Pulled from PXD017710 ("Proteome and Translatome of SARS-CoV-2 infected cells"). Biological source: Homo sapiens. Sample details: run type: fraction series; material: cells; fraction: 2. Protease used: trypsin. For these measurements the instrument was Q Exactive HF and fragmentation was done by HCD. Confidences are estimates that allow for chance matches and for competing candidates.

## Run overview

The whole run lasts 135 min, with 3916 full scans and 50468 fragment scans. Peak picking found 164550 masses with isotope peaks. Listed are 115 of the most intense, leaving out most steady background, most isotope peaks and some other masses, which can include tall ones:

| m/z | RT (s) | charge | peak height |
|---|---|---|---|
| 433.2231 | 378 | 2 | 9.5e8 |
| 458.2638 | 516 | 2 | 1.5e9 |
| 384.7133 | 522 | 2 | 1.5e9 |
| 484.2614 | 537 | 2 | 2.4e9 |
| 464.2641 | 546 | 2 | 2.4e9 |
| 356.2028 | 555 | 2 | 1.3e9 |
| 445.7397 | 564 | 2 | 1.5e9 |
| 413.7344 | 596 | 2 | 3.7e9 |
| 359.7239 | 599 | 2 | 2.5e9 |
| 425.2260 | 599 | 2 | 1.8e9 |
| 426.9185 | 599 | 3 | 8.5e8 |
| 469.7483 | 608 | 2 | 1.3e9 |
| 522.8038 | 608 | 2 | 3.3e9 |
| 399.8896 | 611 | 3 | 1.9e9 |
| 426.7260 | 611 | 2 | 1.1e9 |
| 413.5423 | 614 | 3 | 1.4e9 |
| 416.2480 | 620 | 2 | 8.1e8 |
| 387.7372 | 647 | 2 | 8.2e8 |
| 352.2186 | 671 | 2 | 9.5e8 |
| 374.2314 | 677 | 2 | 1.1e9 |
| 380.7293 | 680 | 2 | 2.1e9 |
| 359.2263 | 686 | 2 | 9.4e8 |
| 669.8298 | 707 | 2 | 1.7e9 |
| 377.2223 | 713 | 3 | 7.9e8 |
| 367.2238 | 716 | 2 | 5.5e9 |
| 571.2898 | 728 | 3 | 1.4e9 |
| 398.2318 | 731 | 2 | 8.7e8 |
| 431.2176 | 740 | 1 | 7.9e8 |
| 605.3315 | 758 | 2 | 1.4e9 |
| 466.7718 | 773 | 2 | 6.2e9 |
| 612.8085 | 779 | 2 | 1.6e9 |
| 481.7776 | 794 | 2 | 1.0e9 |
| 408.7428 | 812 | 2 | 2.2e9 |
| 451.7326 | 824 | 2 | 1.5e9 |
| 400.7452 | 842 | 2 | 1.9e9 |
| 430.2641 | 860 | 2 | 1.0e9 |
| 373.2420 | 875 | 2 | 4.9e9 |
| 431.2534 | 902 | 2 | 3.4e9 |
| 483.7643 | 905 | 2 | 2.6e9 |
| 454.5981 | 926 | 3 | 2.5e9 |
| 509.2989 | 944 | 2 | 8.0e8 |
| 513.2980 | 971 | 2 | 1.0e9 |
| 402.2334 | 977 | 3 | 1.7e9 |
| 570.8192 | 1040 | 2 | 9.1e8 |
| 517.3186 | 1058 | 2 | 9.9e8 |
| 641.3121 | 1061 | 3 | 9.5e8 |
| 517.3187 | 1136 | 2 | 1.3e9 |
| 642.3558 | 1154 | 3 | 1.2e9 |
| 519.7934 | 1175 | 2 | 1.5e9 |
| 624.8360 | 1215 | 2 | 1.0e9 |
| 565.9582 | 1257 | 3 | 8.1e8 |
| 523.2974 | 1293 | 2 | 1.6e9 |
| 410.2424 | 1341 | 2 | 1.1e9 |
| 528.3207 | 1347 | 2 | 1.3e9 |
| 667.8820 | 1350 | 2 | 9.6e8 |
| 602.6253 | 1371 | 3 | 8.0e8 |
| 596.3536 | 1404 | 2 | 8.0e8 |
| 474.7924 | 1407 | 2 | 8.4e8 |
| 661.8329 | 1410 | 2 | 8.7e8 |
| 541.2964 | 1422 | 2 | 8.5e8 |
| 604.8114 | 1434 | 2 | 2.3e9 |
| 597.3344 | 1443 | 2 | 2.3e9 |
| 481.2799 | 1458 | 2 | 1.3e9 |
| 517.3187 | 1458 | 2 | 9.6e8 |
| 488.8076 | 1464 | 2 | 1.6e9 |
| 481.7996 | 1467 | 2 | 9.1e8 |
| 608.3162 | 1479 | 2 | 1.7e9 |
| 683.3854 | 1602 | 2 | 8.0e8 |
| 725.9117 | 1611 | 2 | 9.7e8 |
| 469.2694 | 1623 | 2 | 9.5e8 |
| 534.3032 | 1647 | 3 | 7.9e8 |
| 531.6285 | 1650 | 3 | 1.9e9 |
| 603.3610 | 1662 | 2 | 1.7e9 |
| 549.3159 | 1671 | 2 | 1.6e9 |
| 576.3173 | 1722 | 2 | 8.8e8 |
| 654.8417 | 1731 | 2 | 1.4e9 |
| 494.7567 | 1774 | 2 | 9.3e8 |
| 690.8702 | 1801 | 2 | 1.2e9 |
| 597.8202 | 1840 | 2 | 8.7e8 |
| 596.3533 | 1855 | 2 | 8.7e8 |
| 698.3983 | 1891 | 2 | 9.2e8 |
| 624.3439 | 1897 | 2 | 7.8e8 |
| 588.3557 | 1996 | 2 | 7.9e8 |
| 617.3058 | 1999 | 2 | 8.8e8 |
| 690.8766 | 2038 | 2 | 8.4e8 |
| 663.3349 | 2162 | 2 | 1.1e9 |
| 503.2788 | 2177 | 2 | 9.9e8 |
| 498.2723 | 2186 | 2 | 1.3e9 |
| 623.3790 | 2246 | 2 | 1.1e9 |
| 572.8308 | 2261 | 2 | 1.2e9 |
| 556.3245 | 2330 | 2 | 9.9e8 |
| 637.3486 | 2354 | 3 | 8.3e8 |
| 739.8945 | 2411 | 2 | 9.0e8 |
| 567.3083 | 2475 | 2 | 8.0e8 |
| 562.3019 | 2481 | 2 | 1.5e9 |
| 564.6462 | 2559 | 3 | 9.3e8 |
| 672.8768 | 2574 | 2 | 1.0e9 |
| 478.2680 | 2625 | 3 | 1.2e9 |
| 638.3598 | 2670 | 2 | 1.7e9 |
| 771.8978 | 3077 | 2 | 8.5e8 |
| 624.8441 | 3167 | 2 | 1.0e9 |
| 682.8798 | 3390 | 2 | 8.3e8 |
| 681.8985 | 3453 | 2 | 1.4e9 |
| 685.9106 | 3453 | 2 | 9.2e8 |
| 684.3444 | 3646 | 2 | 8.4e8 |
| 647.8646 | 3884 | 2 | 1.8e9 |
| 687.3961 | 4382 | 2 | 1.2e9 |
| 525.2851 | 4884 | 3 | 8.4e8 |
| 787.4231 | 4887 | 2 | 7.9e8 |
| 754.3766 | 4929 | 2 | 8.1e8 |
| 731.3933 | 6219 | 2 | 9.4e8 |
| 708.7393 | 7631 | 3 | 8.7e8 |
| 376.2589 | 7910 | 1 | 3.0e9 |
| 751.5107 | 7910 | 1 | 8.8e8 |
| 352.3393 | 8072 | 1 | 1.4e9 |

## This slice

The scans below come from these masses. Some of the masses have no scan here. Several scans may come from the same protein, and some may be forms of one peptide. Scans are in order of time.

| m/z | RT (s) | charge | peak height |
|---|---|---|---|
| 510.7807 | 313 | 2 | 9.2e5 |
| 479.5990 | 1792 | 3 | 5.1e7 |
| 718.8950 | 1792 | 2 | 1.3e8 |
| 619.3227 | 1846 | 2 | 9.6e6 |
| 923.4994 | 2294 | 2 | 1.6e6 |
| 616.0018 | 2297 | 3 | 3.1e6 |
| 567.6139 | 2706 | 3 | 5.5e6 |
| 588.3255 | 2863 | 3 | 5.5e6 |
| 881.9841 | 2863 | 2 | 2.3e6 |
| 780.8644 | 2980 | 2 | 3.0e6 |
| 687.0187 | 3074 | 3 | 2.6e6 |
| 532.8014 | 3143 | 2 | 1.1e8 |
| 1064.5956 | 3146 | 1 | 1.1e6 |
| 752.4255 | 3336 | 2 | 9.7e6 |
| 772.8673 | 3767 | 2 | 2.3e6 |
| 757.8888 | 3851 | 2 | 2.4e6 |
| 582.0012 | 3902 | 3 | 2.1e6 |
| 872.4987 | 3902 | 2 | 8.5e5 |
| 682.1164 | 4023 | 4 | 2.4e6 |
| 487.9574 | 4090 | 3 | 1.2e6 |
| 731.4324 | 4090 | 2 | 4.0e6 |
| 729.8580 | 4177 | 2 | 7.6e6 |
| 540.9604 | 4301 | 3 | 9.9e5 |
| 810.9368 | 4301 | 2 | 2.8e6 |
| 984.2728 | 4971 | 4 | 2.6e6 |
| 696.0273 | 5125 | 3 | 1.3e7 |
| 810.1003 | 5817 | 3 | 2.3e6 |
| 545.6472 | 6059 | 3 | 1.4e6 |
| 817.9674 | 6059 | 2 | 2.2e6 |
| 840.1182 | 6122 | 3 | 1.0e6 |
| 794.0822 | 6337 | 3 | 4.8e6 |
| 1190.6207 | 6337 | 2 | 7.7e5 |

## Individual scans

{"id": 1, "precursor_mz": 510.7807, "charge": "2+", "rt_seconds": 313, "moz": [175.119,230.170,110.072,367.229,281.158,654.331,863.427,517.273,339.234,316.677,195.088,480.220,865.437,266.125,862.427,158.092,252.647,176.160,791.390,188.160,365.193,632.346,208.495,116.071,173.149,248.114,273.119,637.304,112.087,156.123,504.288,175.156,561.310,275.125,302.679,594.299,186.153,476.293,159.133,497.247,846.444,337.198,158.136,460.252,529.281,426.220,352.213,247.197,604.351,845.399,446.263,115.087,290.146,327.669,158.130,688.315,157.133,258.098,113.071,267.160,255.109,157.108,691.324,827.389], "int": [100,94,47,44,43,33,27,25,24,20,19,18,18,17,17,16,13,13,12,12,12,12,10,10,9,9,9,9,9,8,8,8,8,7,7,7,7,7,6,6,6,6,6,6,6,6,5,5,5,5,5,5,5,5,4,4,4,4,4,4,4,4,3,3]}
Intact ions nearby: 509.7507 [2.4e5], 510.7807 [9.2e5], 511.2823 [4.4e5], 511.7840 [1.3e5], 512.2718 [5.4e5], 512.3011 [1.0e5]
Peptide: [TMT6plex]-HHGAVDR, 99%
Interpreted peaks: immonium H (110.072); immonium R-17 (112.087); y_1-18 (157.108); y_1-17 (158.092); y_1 (175.119); int(HG) (195.088); cleaved tag (230.170); int(HGA) (266.125); y_2-17 (273.119); y_2 (290.146); b_4^2 (316.677); y_6^2 (327.669); a_1 (339.234); int(HGAV) (365.193); b_1 (367.229); y_4 (460.252); a_2 (476.293); b_2 (504.288); y_5 (517.273); b_3 (561.310); a_4 (604.351); b_4 (632.346); y_6-17 (637.304); y_6 (654.331); b_6 (846.444)

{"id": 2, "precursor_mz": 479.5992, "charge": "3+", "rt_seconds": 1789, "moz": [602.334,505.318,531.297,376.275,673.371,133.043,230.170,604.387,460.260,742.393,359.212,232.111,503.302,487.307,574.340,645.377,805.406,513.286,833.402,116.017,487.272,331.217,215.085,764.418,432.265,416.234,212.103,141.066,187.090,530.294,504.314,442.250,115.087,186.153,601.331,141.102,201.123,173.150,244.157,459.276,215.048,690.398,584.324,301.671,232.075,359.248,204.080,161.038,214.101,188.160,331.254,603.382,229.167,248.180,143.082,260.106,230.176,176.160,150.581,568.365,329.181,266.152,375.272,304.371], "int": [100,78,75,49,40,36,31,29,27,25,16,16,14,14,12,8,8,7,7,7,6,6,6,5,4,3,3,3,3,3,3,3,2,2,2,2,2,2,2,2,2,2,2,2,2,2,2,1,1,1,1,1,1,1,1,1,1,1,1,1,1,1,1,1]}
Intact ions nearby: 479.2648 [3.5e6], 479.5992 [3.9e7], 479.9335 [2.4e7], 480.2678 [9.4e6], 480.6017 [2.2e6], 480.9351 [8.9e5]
Peptide: [TMT6plex]-ETAAAC[Carbamidomethyl]VEK[TMT6plex], 99%
Interpreted peaks: int(AA-28) (115.087); immonium C(cam) (133.043); int(AA) (143.082); int(AC[Carbamidomethyl]-28) (204.080); cleaved tag (230.170); int(AC[Carbamidomethyl]) (232.075); int(C[Carbamidomethyl]V-28) (232.111); y_2-18^2 (244.157); int(C[Carbamidomethyl]V) (260.106); a_1 (331.217); b_1 (359.212); y_1-17 (359.248); y_1 (376.275); a_2 (432.265); b_2-18 (442.250); b_2 (460.260); y_2-18 (487.307); a_3 (503.302); y_2 (505.318); b_3-18 (513.286); b_3 (531.297); a_4 (574.340); b_4-18 (584.324); b_4 (602.334); y_3 (604.387); a_5 (645.377); b_5 (673.371); y_4 (764.418); a_6 (805.406); b_6 (833.402)

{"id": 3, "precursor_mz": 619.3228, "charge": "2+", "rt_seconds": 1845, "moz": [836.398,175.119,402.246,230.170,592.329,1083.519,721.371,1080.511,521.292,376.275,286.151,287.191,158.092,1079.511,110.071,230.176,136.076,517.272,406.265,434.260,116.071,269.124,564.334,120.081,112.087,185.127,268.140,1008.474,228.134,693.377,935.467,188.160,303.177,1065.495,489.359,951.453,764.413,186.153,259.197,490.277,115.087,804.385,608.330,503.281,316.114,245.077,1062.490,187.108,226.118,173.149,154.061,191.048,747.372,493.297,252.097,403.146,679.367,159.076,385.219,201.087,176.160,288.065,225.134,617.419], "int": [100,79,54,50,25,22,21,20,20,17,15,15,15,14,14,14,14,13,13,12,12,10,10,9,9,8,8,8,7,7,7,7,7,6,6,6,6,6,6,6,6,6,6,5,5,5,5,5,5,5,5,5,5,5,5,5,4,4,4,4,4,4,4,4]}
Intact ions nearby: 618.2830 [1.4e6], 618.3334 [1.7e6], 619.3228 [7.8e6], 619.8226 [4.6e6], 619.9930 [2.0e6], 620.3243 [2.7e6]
Peptide: [TMT6plex]-GFSAEDVQR, 99%
Interpreted peaks: immonium R-17 (112.087); immonium F (120.081); y_1-17 (158.092); int(SA) (159.076); y_1 (175.119); int(AE) (201.087); int(VQ) (228.134); cleaved tag (230.170); int(ED) (245.077); a_1 (259.197); y_2-17 (286.151); b_1 (287.191); y_2 (303.177); int(AED) (316.114); y_3-17 (385.219); y_3 (402.246); int(SAED) (403.146); a_2 (406.265); b_2 (434.260); a_3 (493.297); b_3-18 (503.281); y_4 (517.272); b_3 (521.292); a_4 (564.334); b_4 (592.329); a_5 (693.377); b_5 (721.371); y_7 (804.385); b_6 (836.398); b_7 (935.467); y_8 (951.453)

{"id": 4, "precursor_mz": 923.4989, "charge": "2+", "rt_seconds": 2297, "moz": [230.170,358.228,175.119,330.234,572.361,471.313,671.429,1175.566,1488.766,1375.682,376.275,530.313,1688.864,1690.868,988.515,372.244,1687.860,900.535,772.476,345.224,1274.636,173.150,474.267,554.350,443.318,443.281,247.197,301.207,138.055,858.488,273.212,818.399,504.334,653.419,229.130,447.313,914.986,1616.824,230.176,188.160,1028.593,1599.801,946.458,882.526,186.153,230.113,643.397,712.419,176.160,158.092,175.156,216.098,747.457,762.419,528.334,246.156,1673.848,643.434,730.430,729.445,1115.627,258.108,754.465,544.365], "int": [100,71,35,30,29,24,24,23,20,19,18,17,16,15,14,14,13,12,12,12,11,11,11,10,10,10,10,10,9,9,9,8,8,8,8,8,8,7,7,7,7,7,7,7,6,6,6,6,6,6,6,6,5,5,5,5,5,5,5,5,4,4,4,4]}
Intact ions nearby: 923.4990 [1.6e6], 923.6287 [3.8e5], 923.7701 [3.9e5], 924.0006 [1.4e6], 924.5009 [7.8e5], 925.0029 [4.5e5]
Peptide: [TMT6plex]-QLTVTQQSQEEVAR, 99%
Interpreted peaks: y_1-17 (158.092); y_1 (175.119); int(QS) (216.098); y_2-17 (229.130); int(TQ) (230.113); cleaved tag (230.170); y_2 (246.156); int(QE) (258.108); a_1 (330.234); y_3 (345.224); b_1 (358.228); a_2 (443.318); b_2 (471.313); y_4 (474.267); a_3 (544.365); b_3-18 (554.350); b_3 (572.361); a_4 (643.434); b_4-18 (653.419); b_4 (671.429); b_5-18 (754.465); b_5 (772.476); y_7 (818.399); b_6-18 (882.526); b_6 (900.535); prec-17^2 (914.986); y_8 (946.458); b_7 (1028.593); b_8 (1115.627); y_10 (1175.566); y_11 (1274.636); y_12 (1375.682); y_13 (1488.766)

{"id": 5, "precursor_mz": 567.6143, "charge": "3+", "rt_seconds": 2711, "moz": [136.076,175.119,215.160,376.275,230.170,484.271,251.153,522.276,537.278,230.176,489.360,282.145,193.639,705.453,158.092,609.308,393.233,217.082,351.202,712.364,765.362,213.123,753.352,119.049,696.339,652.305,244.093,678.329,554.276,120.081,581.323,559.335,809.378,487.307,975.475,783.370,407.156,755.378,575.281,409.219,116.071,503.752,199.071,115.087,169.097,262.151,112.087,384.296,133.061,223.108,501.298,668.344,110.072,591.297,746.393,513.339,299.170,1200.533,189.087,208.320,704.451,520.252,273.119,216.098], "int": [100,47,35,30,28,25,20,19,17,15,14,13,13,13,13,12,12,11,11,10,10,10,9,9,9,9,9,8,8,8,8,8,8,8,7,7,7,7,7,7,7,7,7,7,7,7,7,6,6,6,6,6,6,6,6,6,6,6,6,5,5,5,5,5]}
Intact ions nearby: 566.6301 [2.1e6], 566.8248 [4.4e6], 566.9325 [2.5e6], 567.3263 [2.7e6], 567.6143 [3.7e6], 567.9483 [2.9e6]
Peptide: [TMT6plex]-RDPMYNEYLDR, 99%
Interpreted peaks: immonium R-17 (112.087); immonium Y (136.076); y_1-17 (158.092); y_1 (175.119); b_1^2 (193.639); cleaved tag (230.170); b_2^2 (251.153); y_2-17 (273.119); int(YNE) (407.156); b_2-17 (484.271); b_2 (501.298); b_6^2 (503.752); b_3-17 (581.323); b_4-17 (712.364); y_6 (809.378); y_9 (1200.533)
Likely also present: [TMT6plex]-YESSSYTDQFSR/3 at m/z 566.93, with y_2 (262.151); y_3 (409.219); b_2 (522.276); y_4 (537.278); b_3 (609.308); y_5 (652.305); b_4 (696.339); y_6 (753.352); b_5 (783.370)

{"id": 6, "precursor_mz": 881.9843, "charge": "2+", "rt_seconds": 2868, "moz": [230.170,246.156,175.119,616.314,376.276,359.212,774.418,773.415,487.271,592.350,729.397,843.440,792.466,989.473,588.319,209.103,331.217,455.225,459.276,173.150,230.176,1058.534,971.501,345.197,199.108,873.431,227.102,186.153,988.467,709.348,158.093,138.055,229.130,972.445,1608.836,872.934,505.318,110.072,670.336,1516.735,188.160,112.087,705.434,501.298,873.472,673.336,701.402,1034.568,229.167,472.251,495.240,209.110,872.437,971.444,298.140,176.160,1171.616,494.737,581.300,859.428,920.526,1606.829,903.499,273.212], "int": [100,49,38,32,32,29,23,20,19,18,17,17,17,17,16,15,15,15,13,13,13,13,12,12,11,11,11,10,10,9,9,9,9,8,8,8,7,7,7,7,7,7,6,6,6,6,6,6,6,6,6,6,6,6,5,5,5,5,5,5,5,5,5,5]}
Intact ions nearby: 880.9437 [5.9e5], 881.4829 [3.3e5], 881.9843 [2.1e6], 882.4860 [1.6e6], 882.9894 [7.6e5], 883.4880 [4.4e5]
Peptide: [TMT6plex]-EQELNQSISEK[TMT6plex], 99%
Interpreted peaks: cleaved tag (230.170); a_1 (331.217); b_1 (359.212); y_1 (376.276); a_2 (459.276); b_2 (487.271); y_2 (505.318); a_3 (588.319); y_3 (592.350); b_3 (616.314); a_4 (701.402); y_4 (705.434); b_4 (729.397); y_5 (792.466); b_5 (843.440); prec-17^2 (873.472); y_6-17 (903.499); y_6 (920.526); b_6 (971.501); y_7 (1034.568); b_7 (1058.534); b_8 (1171.616)

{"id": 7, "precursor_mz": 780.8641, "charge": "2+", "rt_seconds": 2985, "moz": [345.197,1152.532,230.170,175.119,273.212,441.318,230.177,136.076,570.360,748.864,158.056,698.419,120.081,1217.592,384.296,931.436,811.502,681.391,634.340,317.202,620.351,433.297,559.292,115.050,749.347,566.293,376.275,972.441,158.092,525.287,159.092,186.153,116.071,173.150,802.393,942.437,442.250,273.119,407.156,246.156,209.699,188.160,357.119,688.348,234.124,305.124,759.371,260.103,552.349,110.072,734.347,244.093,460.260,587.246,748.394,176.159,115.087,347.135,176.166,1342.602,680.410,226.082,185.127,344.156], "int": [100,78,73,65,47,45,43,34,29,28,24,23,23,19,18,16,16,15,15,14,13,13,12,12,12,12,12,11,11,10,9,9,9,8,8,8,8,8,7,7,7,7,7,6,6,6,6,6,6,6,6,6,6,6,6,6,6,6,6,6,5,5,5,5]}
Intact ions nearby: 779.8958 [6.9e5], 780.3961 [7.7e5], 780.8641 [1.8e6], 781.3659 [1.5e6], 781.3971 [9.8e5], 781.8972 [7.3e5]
Peptide: [TMT6plex]-DPM[Oxidation]YNEYLDR, 99%
Interpreted peaks: immonium Y (136.076); y_1-17 (158.092); y_1 (175.119); cleaved tag (230.170); y_2-17 (273.119); a_1 (317.202); b_1 (345.197); int(YNE) (407.156); b_2 (442.250); b_3-64 (525.287); y_4 (566.293); b_4-64 (688.348); prec-64^2 (748.864); b_5-64 (802.393); b_6-64 (931.436); y_7 (972.441); y_9-64 (1152.532)

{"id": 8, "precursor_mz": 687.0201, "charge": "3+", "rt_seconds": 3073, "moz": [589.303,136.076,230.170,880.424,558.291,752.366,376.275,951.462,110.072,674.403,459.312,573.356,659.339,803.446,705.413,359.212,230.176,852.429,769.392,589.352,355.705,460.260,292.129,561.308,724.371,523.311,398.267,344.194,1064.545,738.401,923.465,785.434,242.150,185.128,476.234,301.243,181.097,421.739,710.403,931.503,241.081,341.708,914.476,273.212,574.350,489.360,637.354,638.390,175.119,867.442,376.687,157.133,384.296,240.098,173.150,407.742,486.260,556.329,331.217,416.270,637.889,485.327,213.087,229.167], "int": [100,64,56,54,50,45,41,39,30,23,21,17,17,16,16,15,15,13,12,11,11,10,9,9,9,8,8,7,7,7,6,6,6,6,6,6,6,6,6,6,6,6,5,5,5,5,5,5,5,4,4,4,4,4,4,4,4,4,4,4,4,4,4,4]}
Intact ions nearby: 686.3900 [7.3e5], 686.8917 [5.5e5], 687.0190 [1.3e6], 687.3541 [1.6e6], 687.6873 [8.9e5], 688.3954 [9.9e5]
Peptide: [TMT6plex]-ETEYQALQETNM[Oxidation]K[TMT6plex], 99%
Interpreted peaks: immonium Y (136.076); int(AL-28) (157.133); int(AL) (185.128); cleaved tag (230.170); int(LQ) (242.150); int(YQ) (292.129); a_1 (331.217); b_1 (359.212); y_1 (376.275); y_2-64 (459.312); b_2 (460.260); y_2 (523.311); a_3 (561.308); y_3-64 (573.356); b_3 (589.303); y_3 (637.354); y_4-64 (674.403); a_4 (724.371); y_4 (738.401); b_4 (752.366); y_5-64 (803.446); a_5 (852.429); y_5 (867.442); b_5 (880.424); a_6 (923.465); y_6-64 (931.503); b_6 (951.462); b_7 (1064.545)

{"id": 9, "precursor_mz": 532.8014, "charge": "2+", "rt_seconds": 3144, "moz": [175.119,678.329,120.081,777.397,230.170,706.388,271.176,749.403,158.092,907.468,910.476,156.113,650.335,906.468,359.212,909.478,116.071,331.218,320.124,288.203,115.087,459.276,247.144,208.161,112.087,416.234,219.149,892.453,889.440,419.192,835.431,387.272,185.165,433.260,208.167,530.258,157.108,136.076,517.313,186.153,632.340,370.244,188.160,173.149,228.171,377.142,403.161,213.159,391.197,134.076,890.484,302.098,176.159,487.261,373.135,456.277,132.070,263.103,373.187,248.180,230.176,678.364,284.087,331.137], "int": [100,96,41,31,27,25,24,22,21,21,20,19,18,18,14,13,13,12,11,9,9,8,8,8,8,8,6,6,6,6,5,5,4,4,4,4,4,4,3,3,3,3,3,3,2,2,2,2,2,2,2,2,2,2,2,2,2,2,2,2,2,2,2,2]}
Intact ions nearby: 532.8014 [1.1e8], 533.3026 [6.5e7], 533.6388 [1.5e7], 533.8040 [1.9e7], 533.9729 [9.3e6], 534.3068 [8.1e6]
Peptide: [TMT6plex]-EGDFVLR, 95%
Interpreted peaks: immonium R-17 (112.087); immonium F (120.081); y_1-18 (157.108); y_1-17 (158.092); y_1 (175.119); int(VL-28) (185.165); int(VL) (213.159); int(FV-28) (219.149); cleaved tag (230.170); int(FV) (247.144); int(DF) (263.103); y_2-17 (271.176); y_2 (288.203); int(GDF) (320.124); a_1 (331.218); b_1 (359.212); y_3-17 (370.244); y_3 (387.272); b_2 (416.234); int(GDFV) (419.192); y_4-17 (517.313); y_5-17 (632.340); a_4 (650.335); b_4 (678.329); y_6 (706.388); a_5 (749.403); b_5 (777.397); b_6 (890.484)

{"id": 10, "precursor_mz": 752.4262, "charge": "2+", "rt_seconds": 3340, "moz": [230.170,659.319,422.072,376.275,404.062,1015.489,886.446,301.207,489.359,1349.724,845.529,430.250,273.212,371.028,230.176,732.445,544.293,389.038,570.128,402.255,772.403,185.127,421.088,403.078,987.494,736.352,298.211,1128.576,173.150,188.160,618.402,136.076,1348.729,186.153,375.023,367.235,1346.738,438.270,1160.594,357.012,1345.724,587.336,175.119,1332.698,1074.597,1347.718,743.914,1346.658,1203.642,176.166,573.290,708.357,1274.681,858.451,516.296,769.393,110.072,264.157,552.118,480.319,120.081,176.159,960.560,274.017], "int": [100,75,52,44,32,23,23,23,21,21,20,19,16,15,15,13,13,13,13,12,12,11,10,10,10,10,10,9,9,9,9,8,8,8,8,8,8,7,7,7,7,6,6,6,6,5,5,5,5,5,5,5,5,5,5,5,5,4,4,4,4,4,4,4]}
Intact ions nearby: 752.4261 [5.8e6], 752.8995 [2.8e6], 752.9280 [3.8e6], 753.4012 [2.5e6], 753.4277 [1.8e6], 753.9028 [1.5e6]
Peptide: [TMT6plex]-AENDLNELK[TMT6plex], 99%
Interpreted peaks: cleaved tag (230.170); a_1 (273.212); b_1 (301.207); y_1 (376.275); a_2 (402.255); b_2 (430.250); y_2 (489.359); a_3 (516.296); b_3 (544.293); y_3 (618.402); b_4 (659.319); y_4 (732.445); prec-17^2 (743.914); b_5 (772.403); y_5 (845.529); a_6 (858.451); b_6 (886.446); y_6 (960.560); a_7 (987.494); b_7 (1015.489); y_7 (1074.597); b_8 (1128.576); y_8 (1203.642)

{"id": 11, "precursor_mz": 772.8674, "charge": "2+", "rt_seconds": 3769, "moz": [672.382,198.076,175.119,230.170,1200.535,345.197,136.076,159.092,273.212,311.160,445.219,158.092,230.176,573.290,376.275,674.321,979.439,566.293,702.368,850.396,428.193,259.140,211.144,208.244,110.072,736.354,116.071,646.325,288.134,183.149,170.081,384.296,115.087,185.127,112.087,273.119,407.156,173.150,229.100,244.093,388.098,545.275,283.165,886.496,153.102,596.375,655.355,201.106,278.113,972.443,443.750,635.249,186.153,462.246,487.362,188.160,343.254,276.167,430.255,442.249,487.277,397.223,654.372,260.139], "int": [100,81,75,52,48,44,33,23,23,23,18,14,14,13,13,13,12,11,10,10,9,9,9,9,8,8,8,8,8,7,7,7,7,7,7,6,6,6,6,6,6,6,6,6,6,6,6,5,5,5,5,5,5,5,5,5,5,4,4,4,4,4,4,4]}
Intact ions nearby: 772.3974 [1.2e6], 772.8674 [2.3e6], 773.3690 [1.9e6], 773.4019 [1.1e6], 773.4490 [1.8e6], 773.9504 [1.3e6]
Relative to scan 7, this peptide measures about 15.99 Da lighter. Recurring here: that scan's b_1, b_2, y_1, y_4 and y_7.
Peptide: [TMT6plex]-DPMYNEYLDR, 99%
Interpreted peaks: immonium R-17 (112.087); immonium Y (136.076); y_1-17 (158.092); y_1 (175.119); cleaved tag (230.170); y_2-17 (273.119); b_1 (345.197); int(YNE) (407.156); b_2 (442.249); y_4 (566.293); b_3 (573.290); int(PMYNE) (635.249); b_4 (736.354); b_5 (850.396); y_7 (972.443); b_6 (979.439); y_9 (1200.535)

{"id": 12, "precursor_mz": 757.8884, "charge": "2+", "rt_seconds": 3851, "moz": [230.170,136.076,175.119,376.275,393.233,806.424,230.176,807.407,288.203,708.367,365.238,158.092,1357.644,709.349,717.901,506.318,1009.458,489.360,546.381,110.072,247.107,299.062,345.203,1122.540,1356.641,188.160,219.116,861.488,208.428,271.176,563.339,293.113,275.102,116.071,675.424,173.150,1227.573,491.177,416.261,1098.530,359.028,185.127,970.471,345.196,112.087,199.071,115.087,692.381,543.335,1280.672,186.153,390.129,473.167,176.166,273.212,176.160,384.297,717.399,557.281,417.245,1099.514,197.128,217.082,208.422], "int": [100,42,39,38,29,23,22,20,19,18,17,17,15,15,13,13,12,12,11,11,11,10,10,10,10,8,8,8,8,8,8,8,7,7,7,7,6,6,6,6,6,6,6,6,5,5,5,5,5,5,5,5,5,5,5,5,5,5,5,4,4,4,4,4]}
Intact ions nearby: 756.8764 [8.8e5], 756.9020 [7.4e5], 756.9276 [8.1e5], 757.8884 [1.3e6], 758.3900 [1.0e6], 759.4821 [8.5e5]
Peptide: [TMT6plex]-YLGQ[Deamidated]DYEQLR, 98%
Interpreted peaks: immonium R-17 (112.087); immonium Y (136.076); y_1-17 (158.092); y_1 (175.119); cleaved tag (230.170); y_2-17 (271.176); y_2 (288.203); a_1 (365.238); b_1 (393.233); y_3 (416.261); b_2 (506.318); b_3 (563.339); b_4 (692.381); y_5 (708.367); b_5 (807.407); b_6 (970.471); y_8 (1009.458); b_7 (1099.514); y_9 (1122.540); b_8 (1227.573)

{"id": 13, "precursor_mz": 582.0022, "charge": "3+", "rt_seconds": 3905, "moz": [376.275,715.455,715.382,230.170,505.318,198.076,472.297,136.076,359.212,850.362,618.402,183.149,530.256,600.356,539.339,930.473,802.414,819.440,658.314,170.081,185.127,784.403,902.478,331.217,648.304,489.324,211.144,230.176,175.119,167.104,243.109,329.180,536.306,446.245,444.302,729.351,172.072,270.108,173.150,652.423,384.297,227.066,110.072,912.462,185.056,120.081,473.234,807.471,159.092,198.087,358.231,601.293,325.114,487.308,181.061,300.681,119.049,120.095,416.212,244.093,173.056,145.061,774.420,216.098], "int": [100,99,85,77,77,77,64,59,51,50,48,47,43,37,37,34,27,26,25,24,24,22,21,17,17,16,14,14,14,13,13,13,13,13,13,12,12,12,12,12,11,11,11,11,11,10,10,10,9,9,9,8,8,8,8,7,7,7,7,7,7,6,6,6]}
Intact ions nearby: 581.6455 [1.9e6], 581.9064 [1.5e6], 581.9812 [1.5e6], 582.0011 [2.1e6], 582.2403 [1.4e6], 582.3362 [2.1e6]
Peptide: [TMT6plex]-EIQDSQVPLEK[TMT6plex], 99%
Interpreted peaks: int(PL-28) (183.149); int(SQ-18) (198.087); int(PL) (211.144); int(SQ) (216.098); cleaved tag (230.170); int(QD) (244.093); a_1 (331.217); y_4^2 (358.231); b_1 (359.212); y_1 (376.275); a_2 (444.302); b_2 (472.297); y_2-18 (487.308); y_2 (505.318); b_3 (600.356); y_3 (618.402); b_4 (715.382); y_4 (715.455); a_5 (774.420); b_5-18 (784.403); b_5 (802.414); a_6 (902.478); b_6-18 (912.462); b_6 (930.473)

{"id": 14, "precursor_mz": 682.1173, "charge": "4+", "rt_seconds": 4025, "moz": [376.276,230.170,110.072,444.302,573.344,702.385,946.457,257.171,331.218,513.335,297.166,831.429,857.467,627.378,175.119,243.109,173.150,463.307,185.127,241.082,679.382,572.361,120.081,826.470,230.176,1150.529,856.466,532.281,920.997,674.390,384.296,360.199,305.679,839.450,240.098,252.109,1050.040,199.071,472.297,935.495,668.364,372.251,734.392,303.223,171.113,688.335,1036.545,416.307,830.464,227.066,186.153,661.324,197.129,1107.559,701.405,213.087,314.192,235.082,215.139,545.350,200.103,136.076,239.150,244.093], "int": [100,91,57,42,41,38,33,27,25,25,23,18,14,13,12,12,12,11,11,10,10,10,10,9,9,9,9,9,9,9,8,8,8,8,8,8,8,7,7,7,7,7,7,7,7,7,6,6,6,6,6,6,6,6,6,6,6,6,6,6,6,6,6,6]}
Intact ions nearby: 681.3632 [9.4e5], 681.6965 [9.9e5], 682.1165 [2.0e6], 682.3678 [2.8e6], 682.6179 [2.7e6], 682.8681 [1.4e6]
Peptide: [TMT6plex]-TLEEEDQSIVRPLETENHK[TMT6plex], 99%
Interpreted peaks: immonium H (110.072); cleaved tag (230.170); int(DQ) (244.093); int(NH) (252.109); y_2^2 (257.171); a_1 (303.223); y_3-17^2 (305.679); y_3^2 (314.192); b_1 (331.218); y_1 (376.276); a_2 (416.307); b_2 (444.302); y_2 (513.335); a_3 (545.350); b_3 (573.344); y_3 (627.378); y_9-17^2 (668.364); a_4 (674.390); b_4 (702.385); y_12^2 (826.470); b_5 (831.429); y_5-18 (839.450); y_5 (857.467); b_6 (946.457); b_16^2 (1050.040)

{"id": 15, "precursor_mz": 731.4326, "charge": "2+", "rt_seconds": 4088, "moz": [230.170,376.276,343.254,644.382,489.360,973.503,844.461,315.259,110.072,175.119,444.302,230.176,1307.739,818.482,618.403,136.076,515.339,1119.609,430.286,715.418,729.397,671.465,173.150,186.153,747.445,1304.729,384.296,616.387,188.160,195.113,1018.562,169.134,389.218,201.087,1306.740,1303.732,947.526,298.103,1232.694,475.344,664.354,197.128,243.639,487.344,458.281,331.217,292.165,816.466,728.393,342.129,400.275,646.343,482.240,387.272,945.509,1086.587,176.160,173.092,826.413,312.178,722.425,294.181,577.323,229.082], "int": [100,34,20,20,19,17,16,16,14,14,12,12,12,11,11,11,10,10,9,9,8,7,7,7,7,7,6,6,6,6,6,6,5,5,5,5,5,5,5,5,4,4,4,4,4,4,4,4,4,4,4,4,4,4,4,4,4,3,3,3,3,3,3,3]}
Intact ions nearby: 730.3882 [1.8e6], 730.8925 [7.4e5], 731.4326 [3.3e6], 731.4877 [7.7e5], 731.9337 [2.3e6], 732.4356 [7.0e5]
Peptide: [TMT6plex]-LTAEAEELK[TMT6plex], 99%
Interpreted peaks: cleaved tag (230.170); a_1 (315.259); b_1 (343.254); y_1 (376.276); b_2 (444.302); a_3 (487.344); y_2 (489.360); b_3 (515.339); a_4 (616.387); y_3 (618.403); b_4 (644.382); b_5 (715.418); prec-18^2 (722.425); y_4 (747.445); a_6 (816.466); y_5 (818.482); b_6 (844.461); a_7 (945.509); y_6 (947.526); b_7 (973.503); y_7 (1018.562); b_8 (1086.587); y_8 (1119.609)

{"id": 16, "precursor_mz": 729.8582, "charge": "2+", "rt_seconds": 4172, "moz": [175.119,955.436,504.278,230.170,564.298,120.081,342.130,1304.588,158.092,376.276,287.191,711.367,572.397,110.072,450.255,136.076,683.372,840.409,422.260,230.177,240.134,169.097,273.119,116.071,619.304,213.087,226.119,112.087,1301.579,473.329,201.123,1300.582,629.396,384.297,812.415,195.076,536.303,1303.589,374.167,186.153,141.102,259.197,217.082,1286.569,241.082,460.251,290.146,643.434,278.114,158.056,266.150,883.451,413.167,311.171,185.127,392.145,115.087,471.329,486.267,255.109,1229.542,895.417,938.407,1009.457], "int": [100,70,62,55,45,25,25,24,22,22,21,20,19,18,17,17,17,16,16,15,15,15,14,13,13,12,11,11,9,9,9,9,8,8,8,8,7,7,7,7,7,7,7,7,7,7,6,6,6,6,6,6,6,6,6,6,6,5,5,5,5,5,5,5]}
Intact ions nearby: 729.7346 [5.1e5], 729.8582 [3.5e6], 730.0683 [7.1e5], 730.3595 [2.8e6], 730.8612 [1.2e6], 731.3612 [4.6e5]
Peptide: [TMT6plex]-GYNFEDLTDR, 99%
Interpreted peaks: immonium R-17 (112.087); immonium F (120.081); immonium Y (136.076); y_1-17 (158.092); y_1 (175.119); int(TD) (217.082); cleaved tag (230.170); a_1 (259.197); y_2-17 (273.119); int(YN) (278.114); b_1 (287.191); y_2 (290.146); y_3-17 (374.167); int(FED) (392.145); a_2 (422.260); b_2 (450.255); y_4-18 (486.267); y_4 (504.278); a_3 (536.303); b_3 (564.298); y_5 (619.304); a_4 (683.372); b_4 (711.367); a_5 (812.415); b_5 (840.409); y_7 (895.417); b_6-17 (938.407); b_6 (955.436); y_8 (1009.457)

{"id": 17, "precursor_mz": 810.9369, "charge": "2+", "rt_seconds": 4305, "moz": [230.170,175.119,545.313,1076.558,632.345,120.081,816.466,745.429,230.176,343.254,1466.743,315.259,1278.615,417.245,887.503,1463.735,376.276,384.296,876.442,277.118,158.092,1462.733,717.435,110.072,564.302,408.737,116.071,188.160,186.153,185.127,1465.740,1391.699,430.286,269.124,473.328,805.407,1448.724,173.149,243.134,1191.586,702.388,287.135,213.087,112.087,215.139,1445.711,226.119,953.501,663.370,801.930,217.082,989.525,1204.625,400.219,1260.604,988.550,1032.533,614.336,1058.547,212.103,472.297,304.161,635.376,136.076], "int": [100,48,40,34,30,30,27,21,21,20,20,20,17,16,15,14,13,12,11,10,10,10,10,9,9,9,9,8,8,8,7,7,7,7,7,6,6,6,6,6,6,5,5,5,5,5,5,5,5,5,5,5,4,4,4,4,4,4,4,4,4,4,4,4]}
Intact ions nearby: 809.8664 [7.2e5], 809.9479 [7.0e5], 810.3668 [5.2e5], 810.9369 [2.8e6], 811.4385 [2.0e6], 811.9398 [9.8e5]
Peptide: [TMT6plex]-LSDSIAATSELER, 99%
Interpreted peaks: immonium R-17 (112.087); y_1-17 (158.092); y_1 (175.119); int(IA) (185.127); int(EL-28) (215.139); int(SE) (217.082); cleaved tag (230.170); int(EL) (243.134); y_2-17 (287.135); y_2 (304.161); a_1 (315.259); b_1 (343.254); y_3-17 (400.219); y_3 (417.245); b_2 (430.286); b_3 (545.313); b_4-18 (614.336); b_4 (632.345); a_5 (717.435); b_5 (745.429); prec-18^2 (801.930); y_7 (805.407); b_6 (816.466); y_8 (876.442); b_7 (887.503); b_8 (988.550); y_9 (989.525); y_10-18 (1058.547); y_10 (1076.558); y_11 (1191.586); b_10 (1204.625); y_12-18 (1260.604); y_12 (1278.615)

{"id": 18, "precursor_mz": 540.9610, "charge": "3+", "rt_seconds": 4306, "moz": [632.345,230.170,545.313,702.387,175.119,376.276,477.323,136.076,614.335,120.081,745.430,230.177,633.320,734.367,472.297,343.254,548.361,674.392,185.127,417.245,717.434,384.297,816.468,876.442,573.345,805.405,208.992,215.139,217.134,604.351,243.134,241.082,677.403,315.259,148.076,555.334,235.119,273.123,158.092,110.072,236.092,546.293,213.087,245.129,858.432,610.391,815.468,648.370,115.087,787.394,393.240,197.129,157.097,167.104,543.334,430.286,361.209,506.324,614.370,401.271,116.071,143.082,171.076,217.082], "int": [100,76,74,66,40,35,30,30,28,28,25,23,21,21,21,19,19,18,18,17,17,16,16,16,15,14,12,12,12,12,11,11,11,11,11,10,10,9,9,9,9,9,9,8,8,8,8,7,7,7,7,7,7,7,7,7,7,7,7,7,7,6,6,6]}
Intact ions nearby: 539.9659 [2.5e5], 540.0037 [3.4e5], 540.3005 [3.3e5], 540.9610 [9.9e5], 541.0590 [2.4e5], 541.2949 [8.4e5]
The same neutral mass as scan 17, at another charge and at about the same time. Recurring here: that scan's b_3, b_4, b_5, b_6, y_1, y_3, y_7 and y_8.
Peptide: [TMT6plex]-LSDSIAATSELER, 99%
Interpreted peaks: y_1-17 (158.092); y_1 (175.119); cleaved tag (230.170); a_1 (315.259); b_1 (343.254); y_3 (417.245); b_2 (430.286); b_3 (545.313); y_4 (546.293); a_4 (604.351); b_4-18 (614.335); b_4 (632.345); y_5 (633.320); a_5 (717.434); y_6 (734.367); b_5 (745.430); y_7-18 (787.394); y_7 (805.405); b_6 (816.468); y_8-18 (858.432); y_8 (876.442)
Likely also present: [TMT6plex]-LETELQEATK[TMT6plex]/3 at m/z 540.65, with y_1 (376.276); b_2 (472.297); y_2 (477.323); y_3 (548.361); b_3 (573.345); y_4 (677.403); b_4 (702.387); b_5 (815.468)

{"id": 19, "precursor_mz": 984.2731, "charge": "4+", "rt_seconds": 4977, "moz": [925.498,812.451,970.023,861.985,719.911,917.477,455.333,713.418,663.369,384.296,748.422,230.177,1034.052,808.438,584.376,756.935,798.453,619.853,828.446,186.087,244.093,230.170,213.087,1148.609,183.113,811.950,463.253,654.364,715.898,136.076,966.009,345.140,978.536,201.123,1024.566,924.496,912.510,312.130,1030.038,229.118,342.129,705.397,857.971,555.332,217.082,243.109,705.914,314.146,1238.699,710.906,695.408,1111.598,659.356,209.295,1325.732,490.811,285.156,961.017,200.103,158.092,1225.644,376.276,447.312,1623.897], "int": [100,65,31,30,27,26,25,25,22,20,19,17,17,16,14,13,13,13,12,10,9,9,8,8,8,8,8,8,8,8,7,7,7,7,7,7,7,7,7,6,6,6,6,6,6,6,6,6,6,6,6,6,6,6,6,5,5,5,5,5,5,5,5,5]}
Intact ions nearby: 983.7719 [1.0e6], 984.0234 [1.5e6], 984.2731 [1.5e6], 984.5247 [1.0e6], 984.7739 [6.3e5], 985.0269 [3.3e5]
Peptide: unassigned

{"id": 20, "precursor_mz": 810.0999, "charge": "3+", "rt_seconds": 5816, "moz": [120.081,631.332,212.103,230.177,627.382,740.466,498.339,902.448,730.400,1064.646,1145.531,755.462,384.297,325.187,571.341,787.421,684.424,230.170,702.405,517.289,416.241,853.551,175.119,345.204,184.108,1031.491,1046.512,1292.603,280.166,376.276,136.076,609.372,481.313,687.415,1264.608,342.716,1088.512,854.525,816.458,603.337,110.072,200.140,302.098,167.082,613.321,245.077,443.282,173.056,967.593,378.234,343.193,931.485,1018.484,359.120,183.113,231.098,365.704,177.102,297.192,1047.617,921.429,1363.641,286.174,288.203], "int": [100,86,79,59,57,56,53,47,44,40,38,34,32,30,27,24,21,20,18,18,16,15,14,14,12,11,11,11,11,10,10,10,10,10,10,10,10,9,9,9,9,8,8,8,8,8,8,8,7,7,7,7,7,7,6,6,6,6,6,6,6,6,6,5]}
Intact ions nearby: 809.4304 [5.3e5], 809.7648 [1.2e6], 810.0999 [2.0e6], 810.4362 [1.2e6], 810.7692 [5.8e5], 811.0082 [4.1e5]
Peptide: [TMT6plex]-NVQLAVTEAQVDDEGGTLIAR, 90%
Interpreted peaks: y_1 (175.119); cleaved tag (230.170); b_2 (443.282); b_3 (571.341); b_4 (684.424); y_7 (687.415); b_5 (755.462); y_8 (816.458); b_6 (854.525); y_9 (931.485); y_10 (1046.512)

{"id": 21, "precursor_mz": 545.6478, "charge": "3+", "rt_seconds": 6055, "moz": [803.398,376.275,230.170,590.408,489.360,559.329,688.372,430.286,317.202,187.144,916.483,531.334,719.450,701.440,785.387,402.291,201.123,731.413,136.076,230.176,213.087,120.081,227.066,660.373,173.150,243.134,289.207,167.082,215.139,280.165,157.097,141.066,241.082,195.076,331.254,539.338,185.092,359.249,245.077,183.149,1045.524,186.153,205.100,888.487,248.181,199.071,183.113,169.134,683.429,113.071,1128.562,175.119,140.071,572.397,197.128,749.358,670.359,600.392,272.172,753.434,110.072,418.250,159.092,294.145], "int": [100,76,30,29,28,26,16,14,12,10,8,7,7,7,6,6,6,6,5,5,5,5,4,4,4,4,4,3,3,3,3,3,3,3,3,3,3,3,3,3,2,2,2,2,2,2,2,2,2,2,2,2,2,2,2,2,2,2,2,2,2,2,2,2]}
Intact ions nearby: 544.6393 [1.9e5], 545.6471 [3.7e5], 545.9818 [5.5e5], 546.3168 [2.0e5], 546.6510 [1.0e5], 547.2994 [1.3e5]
Peptide: [TMT6plex]-SLEEDLETLK[TMT6plex], 99%
Interpreted peaks: int(TL-28) (187.144); int(TL-18) (197.128); int(TL) (215.139); int(ED-18) (227.066); cleaved tag (230.170); int(LE) (243.134); int(ED) (245.077); a_1 (289.207); b_1 (317.202); y_1-17 (359.249); y_1 (376.275); a_2 (402.291); b_2 (430.286); y_2 (489.360); a_3 (531.334); b_3 (559.329); y_3-18 (572.397); y_3 (590.408); a_4 (660.373); b_4-18 (670.359); b_4 (688.372); y_4-18 (701.440); y_4 (719.450); b_5-18 (785.387); b_5 (803.398); a_6 (888.487); b_6 (916.483); b_7 (1045.524); b_8-18 (1128.562)

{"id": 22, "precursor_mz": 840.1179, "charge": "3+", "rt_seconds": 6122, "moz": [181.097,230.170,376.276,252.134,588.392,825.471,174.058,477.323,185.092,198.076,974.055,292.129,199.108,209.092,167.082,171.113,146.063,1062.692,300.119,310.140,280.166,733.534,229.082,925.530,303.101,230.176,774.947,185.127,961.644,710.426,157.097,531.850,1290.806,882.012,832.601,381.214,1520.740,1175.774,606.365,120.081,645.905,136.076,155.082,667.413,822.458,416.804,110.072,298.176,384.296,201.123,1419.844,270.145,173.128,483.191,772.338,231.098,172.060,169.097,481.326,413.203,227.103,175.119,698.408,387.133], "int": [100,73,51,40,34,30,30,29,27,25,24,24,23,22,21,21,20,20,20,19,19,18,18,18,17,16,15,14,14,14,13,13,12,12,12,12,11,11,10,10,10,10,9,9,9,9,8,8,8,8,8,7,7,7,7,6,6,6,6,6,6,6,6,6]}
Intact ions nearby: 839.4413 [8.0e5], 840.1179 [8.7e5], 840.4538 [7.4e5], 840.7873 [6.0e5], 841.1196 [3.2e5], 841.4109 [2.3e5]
Peptide: [Acetyl]-MEPTAPSLTEEDLTEVK[TMT6plex]K[TMT6plex], 99%
Interpreted peaks: a_1 (146.063); b_1 (174.058); cleaved tag (230.170); int(PTA-18) (252.134); int(PTA) (270.145); int(PSL-18) (280.166); int(PSL) (298.176); b_2 (303.101); y_1 (376.276); y_3^2 (416.804); y_4^2 (481.326); b_4-18 (483.191); y_5^2 (531.850); y_6^2 (588.392); y_7^2 (645.905); y_8^2 (710.426); y_2 (733.534); y_9^2 (774.947); y_10^2 (825.471); y_3 (832.601); y_11^2 (882.012); y_12^2 (925.530); y_4 (961.644); y_13^2 (974.055); y_5 (1062.692); y_6 (1175.774); y_7 (1290.806); y_8 (1419.844)

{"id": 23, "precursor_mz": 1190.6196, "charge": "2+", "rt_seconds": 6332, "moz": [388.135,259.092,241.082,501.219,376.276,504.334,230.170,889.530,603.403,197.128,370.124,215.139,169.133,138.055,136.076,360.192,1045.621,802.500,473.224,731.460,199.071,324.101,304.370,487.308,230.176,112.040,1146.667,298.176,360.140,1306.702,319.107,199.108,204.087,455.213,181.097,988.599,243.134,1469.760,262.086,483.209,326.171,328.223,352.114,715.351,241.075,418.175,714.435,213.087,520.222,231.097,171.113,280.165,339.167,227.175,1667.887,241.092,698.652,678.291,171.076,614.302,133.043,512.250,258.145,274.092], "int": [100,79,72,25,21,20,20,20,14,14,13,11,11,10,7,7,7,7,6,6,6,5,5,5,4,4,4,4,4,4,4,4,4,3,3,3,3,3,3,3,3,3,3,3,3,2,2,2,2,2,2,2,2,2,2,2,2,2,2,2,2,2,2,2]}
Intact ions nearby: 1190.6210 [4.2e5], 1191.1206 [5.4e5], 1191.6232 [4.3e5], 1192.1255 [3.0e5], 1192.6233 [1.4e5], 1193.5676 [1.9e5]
Peptide: [Acetyl]-SEEIITPVYC[Carbamidomethyl]TGVSAQVQK[TMT6plex], 99%
Interpreted peaks: immonium C(cam) (133.043); immonium Y (136.076); int(PV-28) (169.133); int(TP-28) (171.113); int(TP-18) (181.097); int(PV) (197.128); int(TP) (199.108); int(IT) (215.139); int(II) (227.175); cleaved tag (230.170); a_2 (231.097); b_2-18 (241.082); int(EI) (243.134); int(TGV) (258.145); b_2 (259.092); int(C[Carbamidomethyl]T) (262.086); int(TPV-18) (280.165); int(TPV) (298.176); int(C[Carbamidomethyl]TG) (319.107); int(YC[Carbamidomethyl]) (324.101); int(IIT) (328.223); a_3 (360.140); int(PVY) (360.192); b_3-18 (370.124); y_1 (376.276); b_3 (388.135); int(C[Carbamidomethyl]TGV) (418.175); a_4 (473.224); b_4-18 (483.209); y_2-17 (487.308); b_4 (501.219); y_2 (504.334); int(PVYC[Carbamidomethyl]) (520.222); y_3 (603.403); b_5 (614.302); int(PVYC[Carbamidomethyl]TG) (678.291); y_4-17 (714.435); b_6 (715.351); y_4 (731.460); y_5 (802.500); y_6 (889.530); y_7 (988.599); y_8 (1045.621); y_9 (1146.667); y_10 (1306.702); y_11 (1469.760)

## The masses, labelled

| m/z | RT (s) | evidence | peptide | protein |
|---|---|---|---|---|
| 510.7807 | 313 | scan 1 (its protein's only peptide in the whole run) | [TMT6plex]-HHGAVDR | REEP6 (rests on one peptide) |
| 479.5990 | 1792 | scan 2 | [TMT6plex]-ETAAAC[Carbamidomethyl]VEK[TMT6plex] | TSN |
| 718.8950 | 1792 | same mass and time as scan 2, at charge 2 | [TMT6plex]-ETAAAC[Carbamidomethyl]VEK[TMT6plex] | TSN |
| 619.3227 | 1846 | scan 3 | [TMT6plex]-GFSAEDVQR | TRPT1 |
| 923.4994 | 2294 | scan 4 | [TMT6plex]-QLTVTQQSQEEVAR | HIP1R |
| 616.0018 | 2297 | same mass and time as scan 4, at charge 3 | [TMT6plex]-QLTVTQQSQEEVAR | HIP1R |
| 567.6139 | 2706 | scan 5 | [TMT6plex]-RDPMYNEYLDR | GET4 |
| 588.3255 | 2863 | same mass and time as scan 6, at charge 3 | [TMT6plex]-EQELNQSISEK[TMT6plex] | TRIP11 |
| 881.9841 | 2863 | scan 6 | [TMT6plex]-EQELNQSISEK[TMT6plex] | TRIP11 |
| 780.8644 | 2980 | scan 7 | [TMT6plex]-DPM[Oxidation]YNEYLDR | GET4 |
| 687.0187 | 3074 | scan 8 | [TMT6plex]-ETEYQALQETNM[Oxidation]K[TMT6plex] | TRIP11 |
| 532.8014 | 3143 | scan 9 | [TMT6plex]-EGDFVLR | CAPN1 |
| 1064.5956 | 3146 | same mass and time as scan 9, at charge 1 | [TMT6plex]-EGDFVLR | CAPN1 |
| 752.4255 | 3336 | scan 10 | [TMT6plex]-AENDLNELK[TMT6plex] | WDR26 |
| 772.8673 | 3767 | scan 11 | [TMT6plex]-DPMYNEYLDR | GET4 |
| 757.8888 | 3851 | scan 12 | [TMT6plex]-YLGQ[Deamidated]DYEQLR | CAPN1 |
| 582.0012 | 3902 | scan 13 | [TMT6plex]-EIQDSQVPLEK[TMT6plex] | NES |
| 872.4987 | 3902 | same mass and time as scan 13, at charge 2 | [TMT6plex]-EIQDSQVPLEK[TMT6plex] | NES |
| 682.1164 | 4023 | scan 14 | [TMT6plex]-TLEEEDQSIVRPLETENHK[TMT6plex] | NES |
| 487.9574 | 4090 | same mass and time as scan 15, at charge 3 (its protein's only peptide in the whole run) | [TMT6plex]-LTAEAEELK[TMT6plex] | SOAT1 (rests on one peptide) |
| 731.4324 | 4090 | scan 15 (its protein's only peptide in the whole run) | [TMT6plex]-LTAEAEELK[TMT6plex] | SOAT1 (rests on one peptide) |
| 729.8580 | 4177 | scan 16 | [TMT6plex]-GYNFEDLTDR | WDR26 |
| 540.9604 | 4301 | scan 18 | [TMT6plex]-LSDSIAATSELER | TRIP11 |
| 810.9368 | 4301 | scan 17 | [TMT6plex]-LSDSIAATSELER | TRIP11 |
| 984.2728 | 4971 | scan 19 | not assigned | - |
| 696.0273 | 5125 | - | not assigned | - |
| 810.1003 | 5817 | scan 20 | [TMT6plex]-NVQLAVTEAQVDDEGGTLIAR | ZFYVE1 |
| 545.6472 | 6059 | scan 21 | [TMT6plex]-SLEEDLETLK[TMT6plex] | NES |
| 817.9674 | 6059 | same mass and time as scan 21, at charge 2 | [TMT6plex]-SLEEDLETLK[TMT6plex] | NES |
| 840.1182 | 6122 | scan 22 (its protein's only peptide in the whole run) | [Acetyl]-MEPTAPSLTEEDLTEVK[TMT6plex]K[TMT6plex] | BCL10 (rests on one peptide) |
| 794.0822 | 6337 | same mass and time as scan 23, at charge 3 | [Acetyl]-SEEIITPVYC[Carbamidomethyl]TGVSAQVQK[TMT6plex] | CAPN1 |
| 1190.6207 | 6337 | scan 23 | [Acetyl]-SEEIITPVYC[Carbamidomethyl]TGVSAQVQK[TMT6plex] | CAPN1 |

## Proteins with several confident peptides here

- Scans 5, 7 and 11: 2 peptides of Golgi to ER traffic protein 4 homolog (GET4, Q7L5D6). These scans cover residues 268-278 of its 327 residues.
- Scans 6, 8, 17 and 18: 3 peptides of Thyroid receptor-interacting protein 11 (TRIP11, Q15643). These scans cover residues 480-490, 1373-1385 and 1476-1488 of its 1979 residues.
- Scans 9, 12 and 23: 3 peptides of Calpain-1 catalytic subunit (CAPN1, P07384). These scans cover residues 2-20, 37-46 and 506-512 of its 714 residues.
- Scans 10 and 16: 2 peptides of WD repeat-containing protein 26 (WDR26, Q9H7D7). These scans cover residues 175-183 and 511-520 of its 661 residues.
- Scans 13, 14 and 21: 3 peptides of Nestin (NES, P48681). These scans cover residues 533-543, 578-587 and 724-742 of its 1621 residues.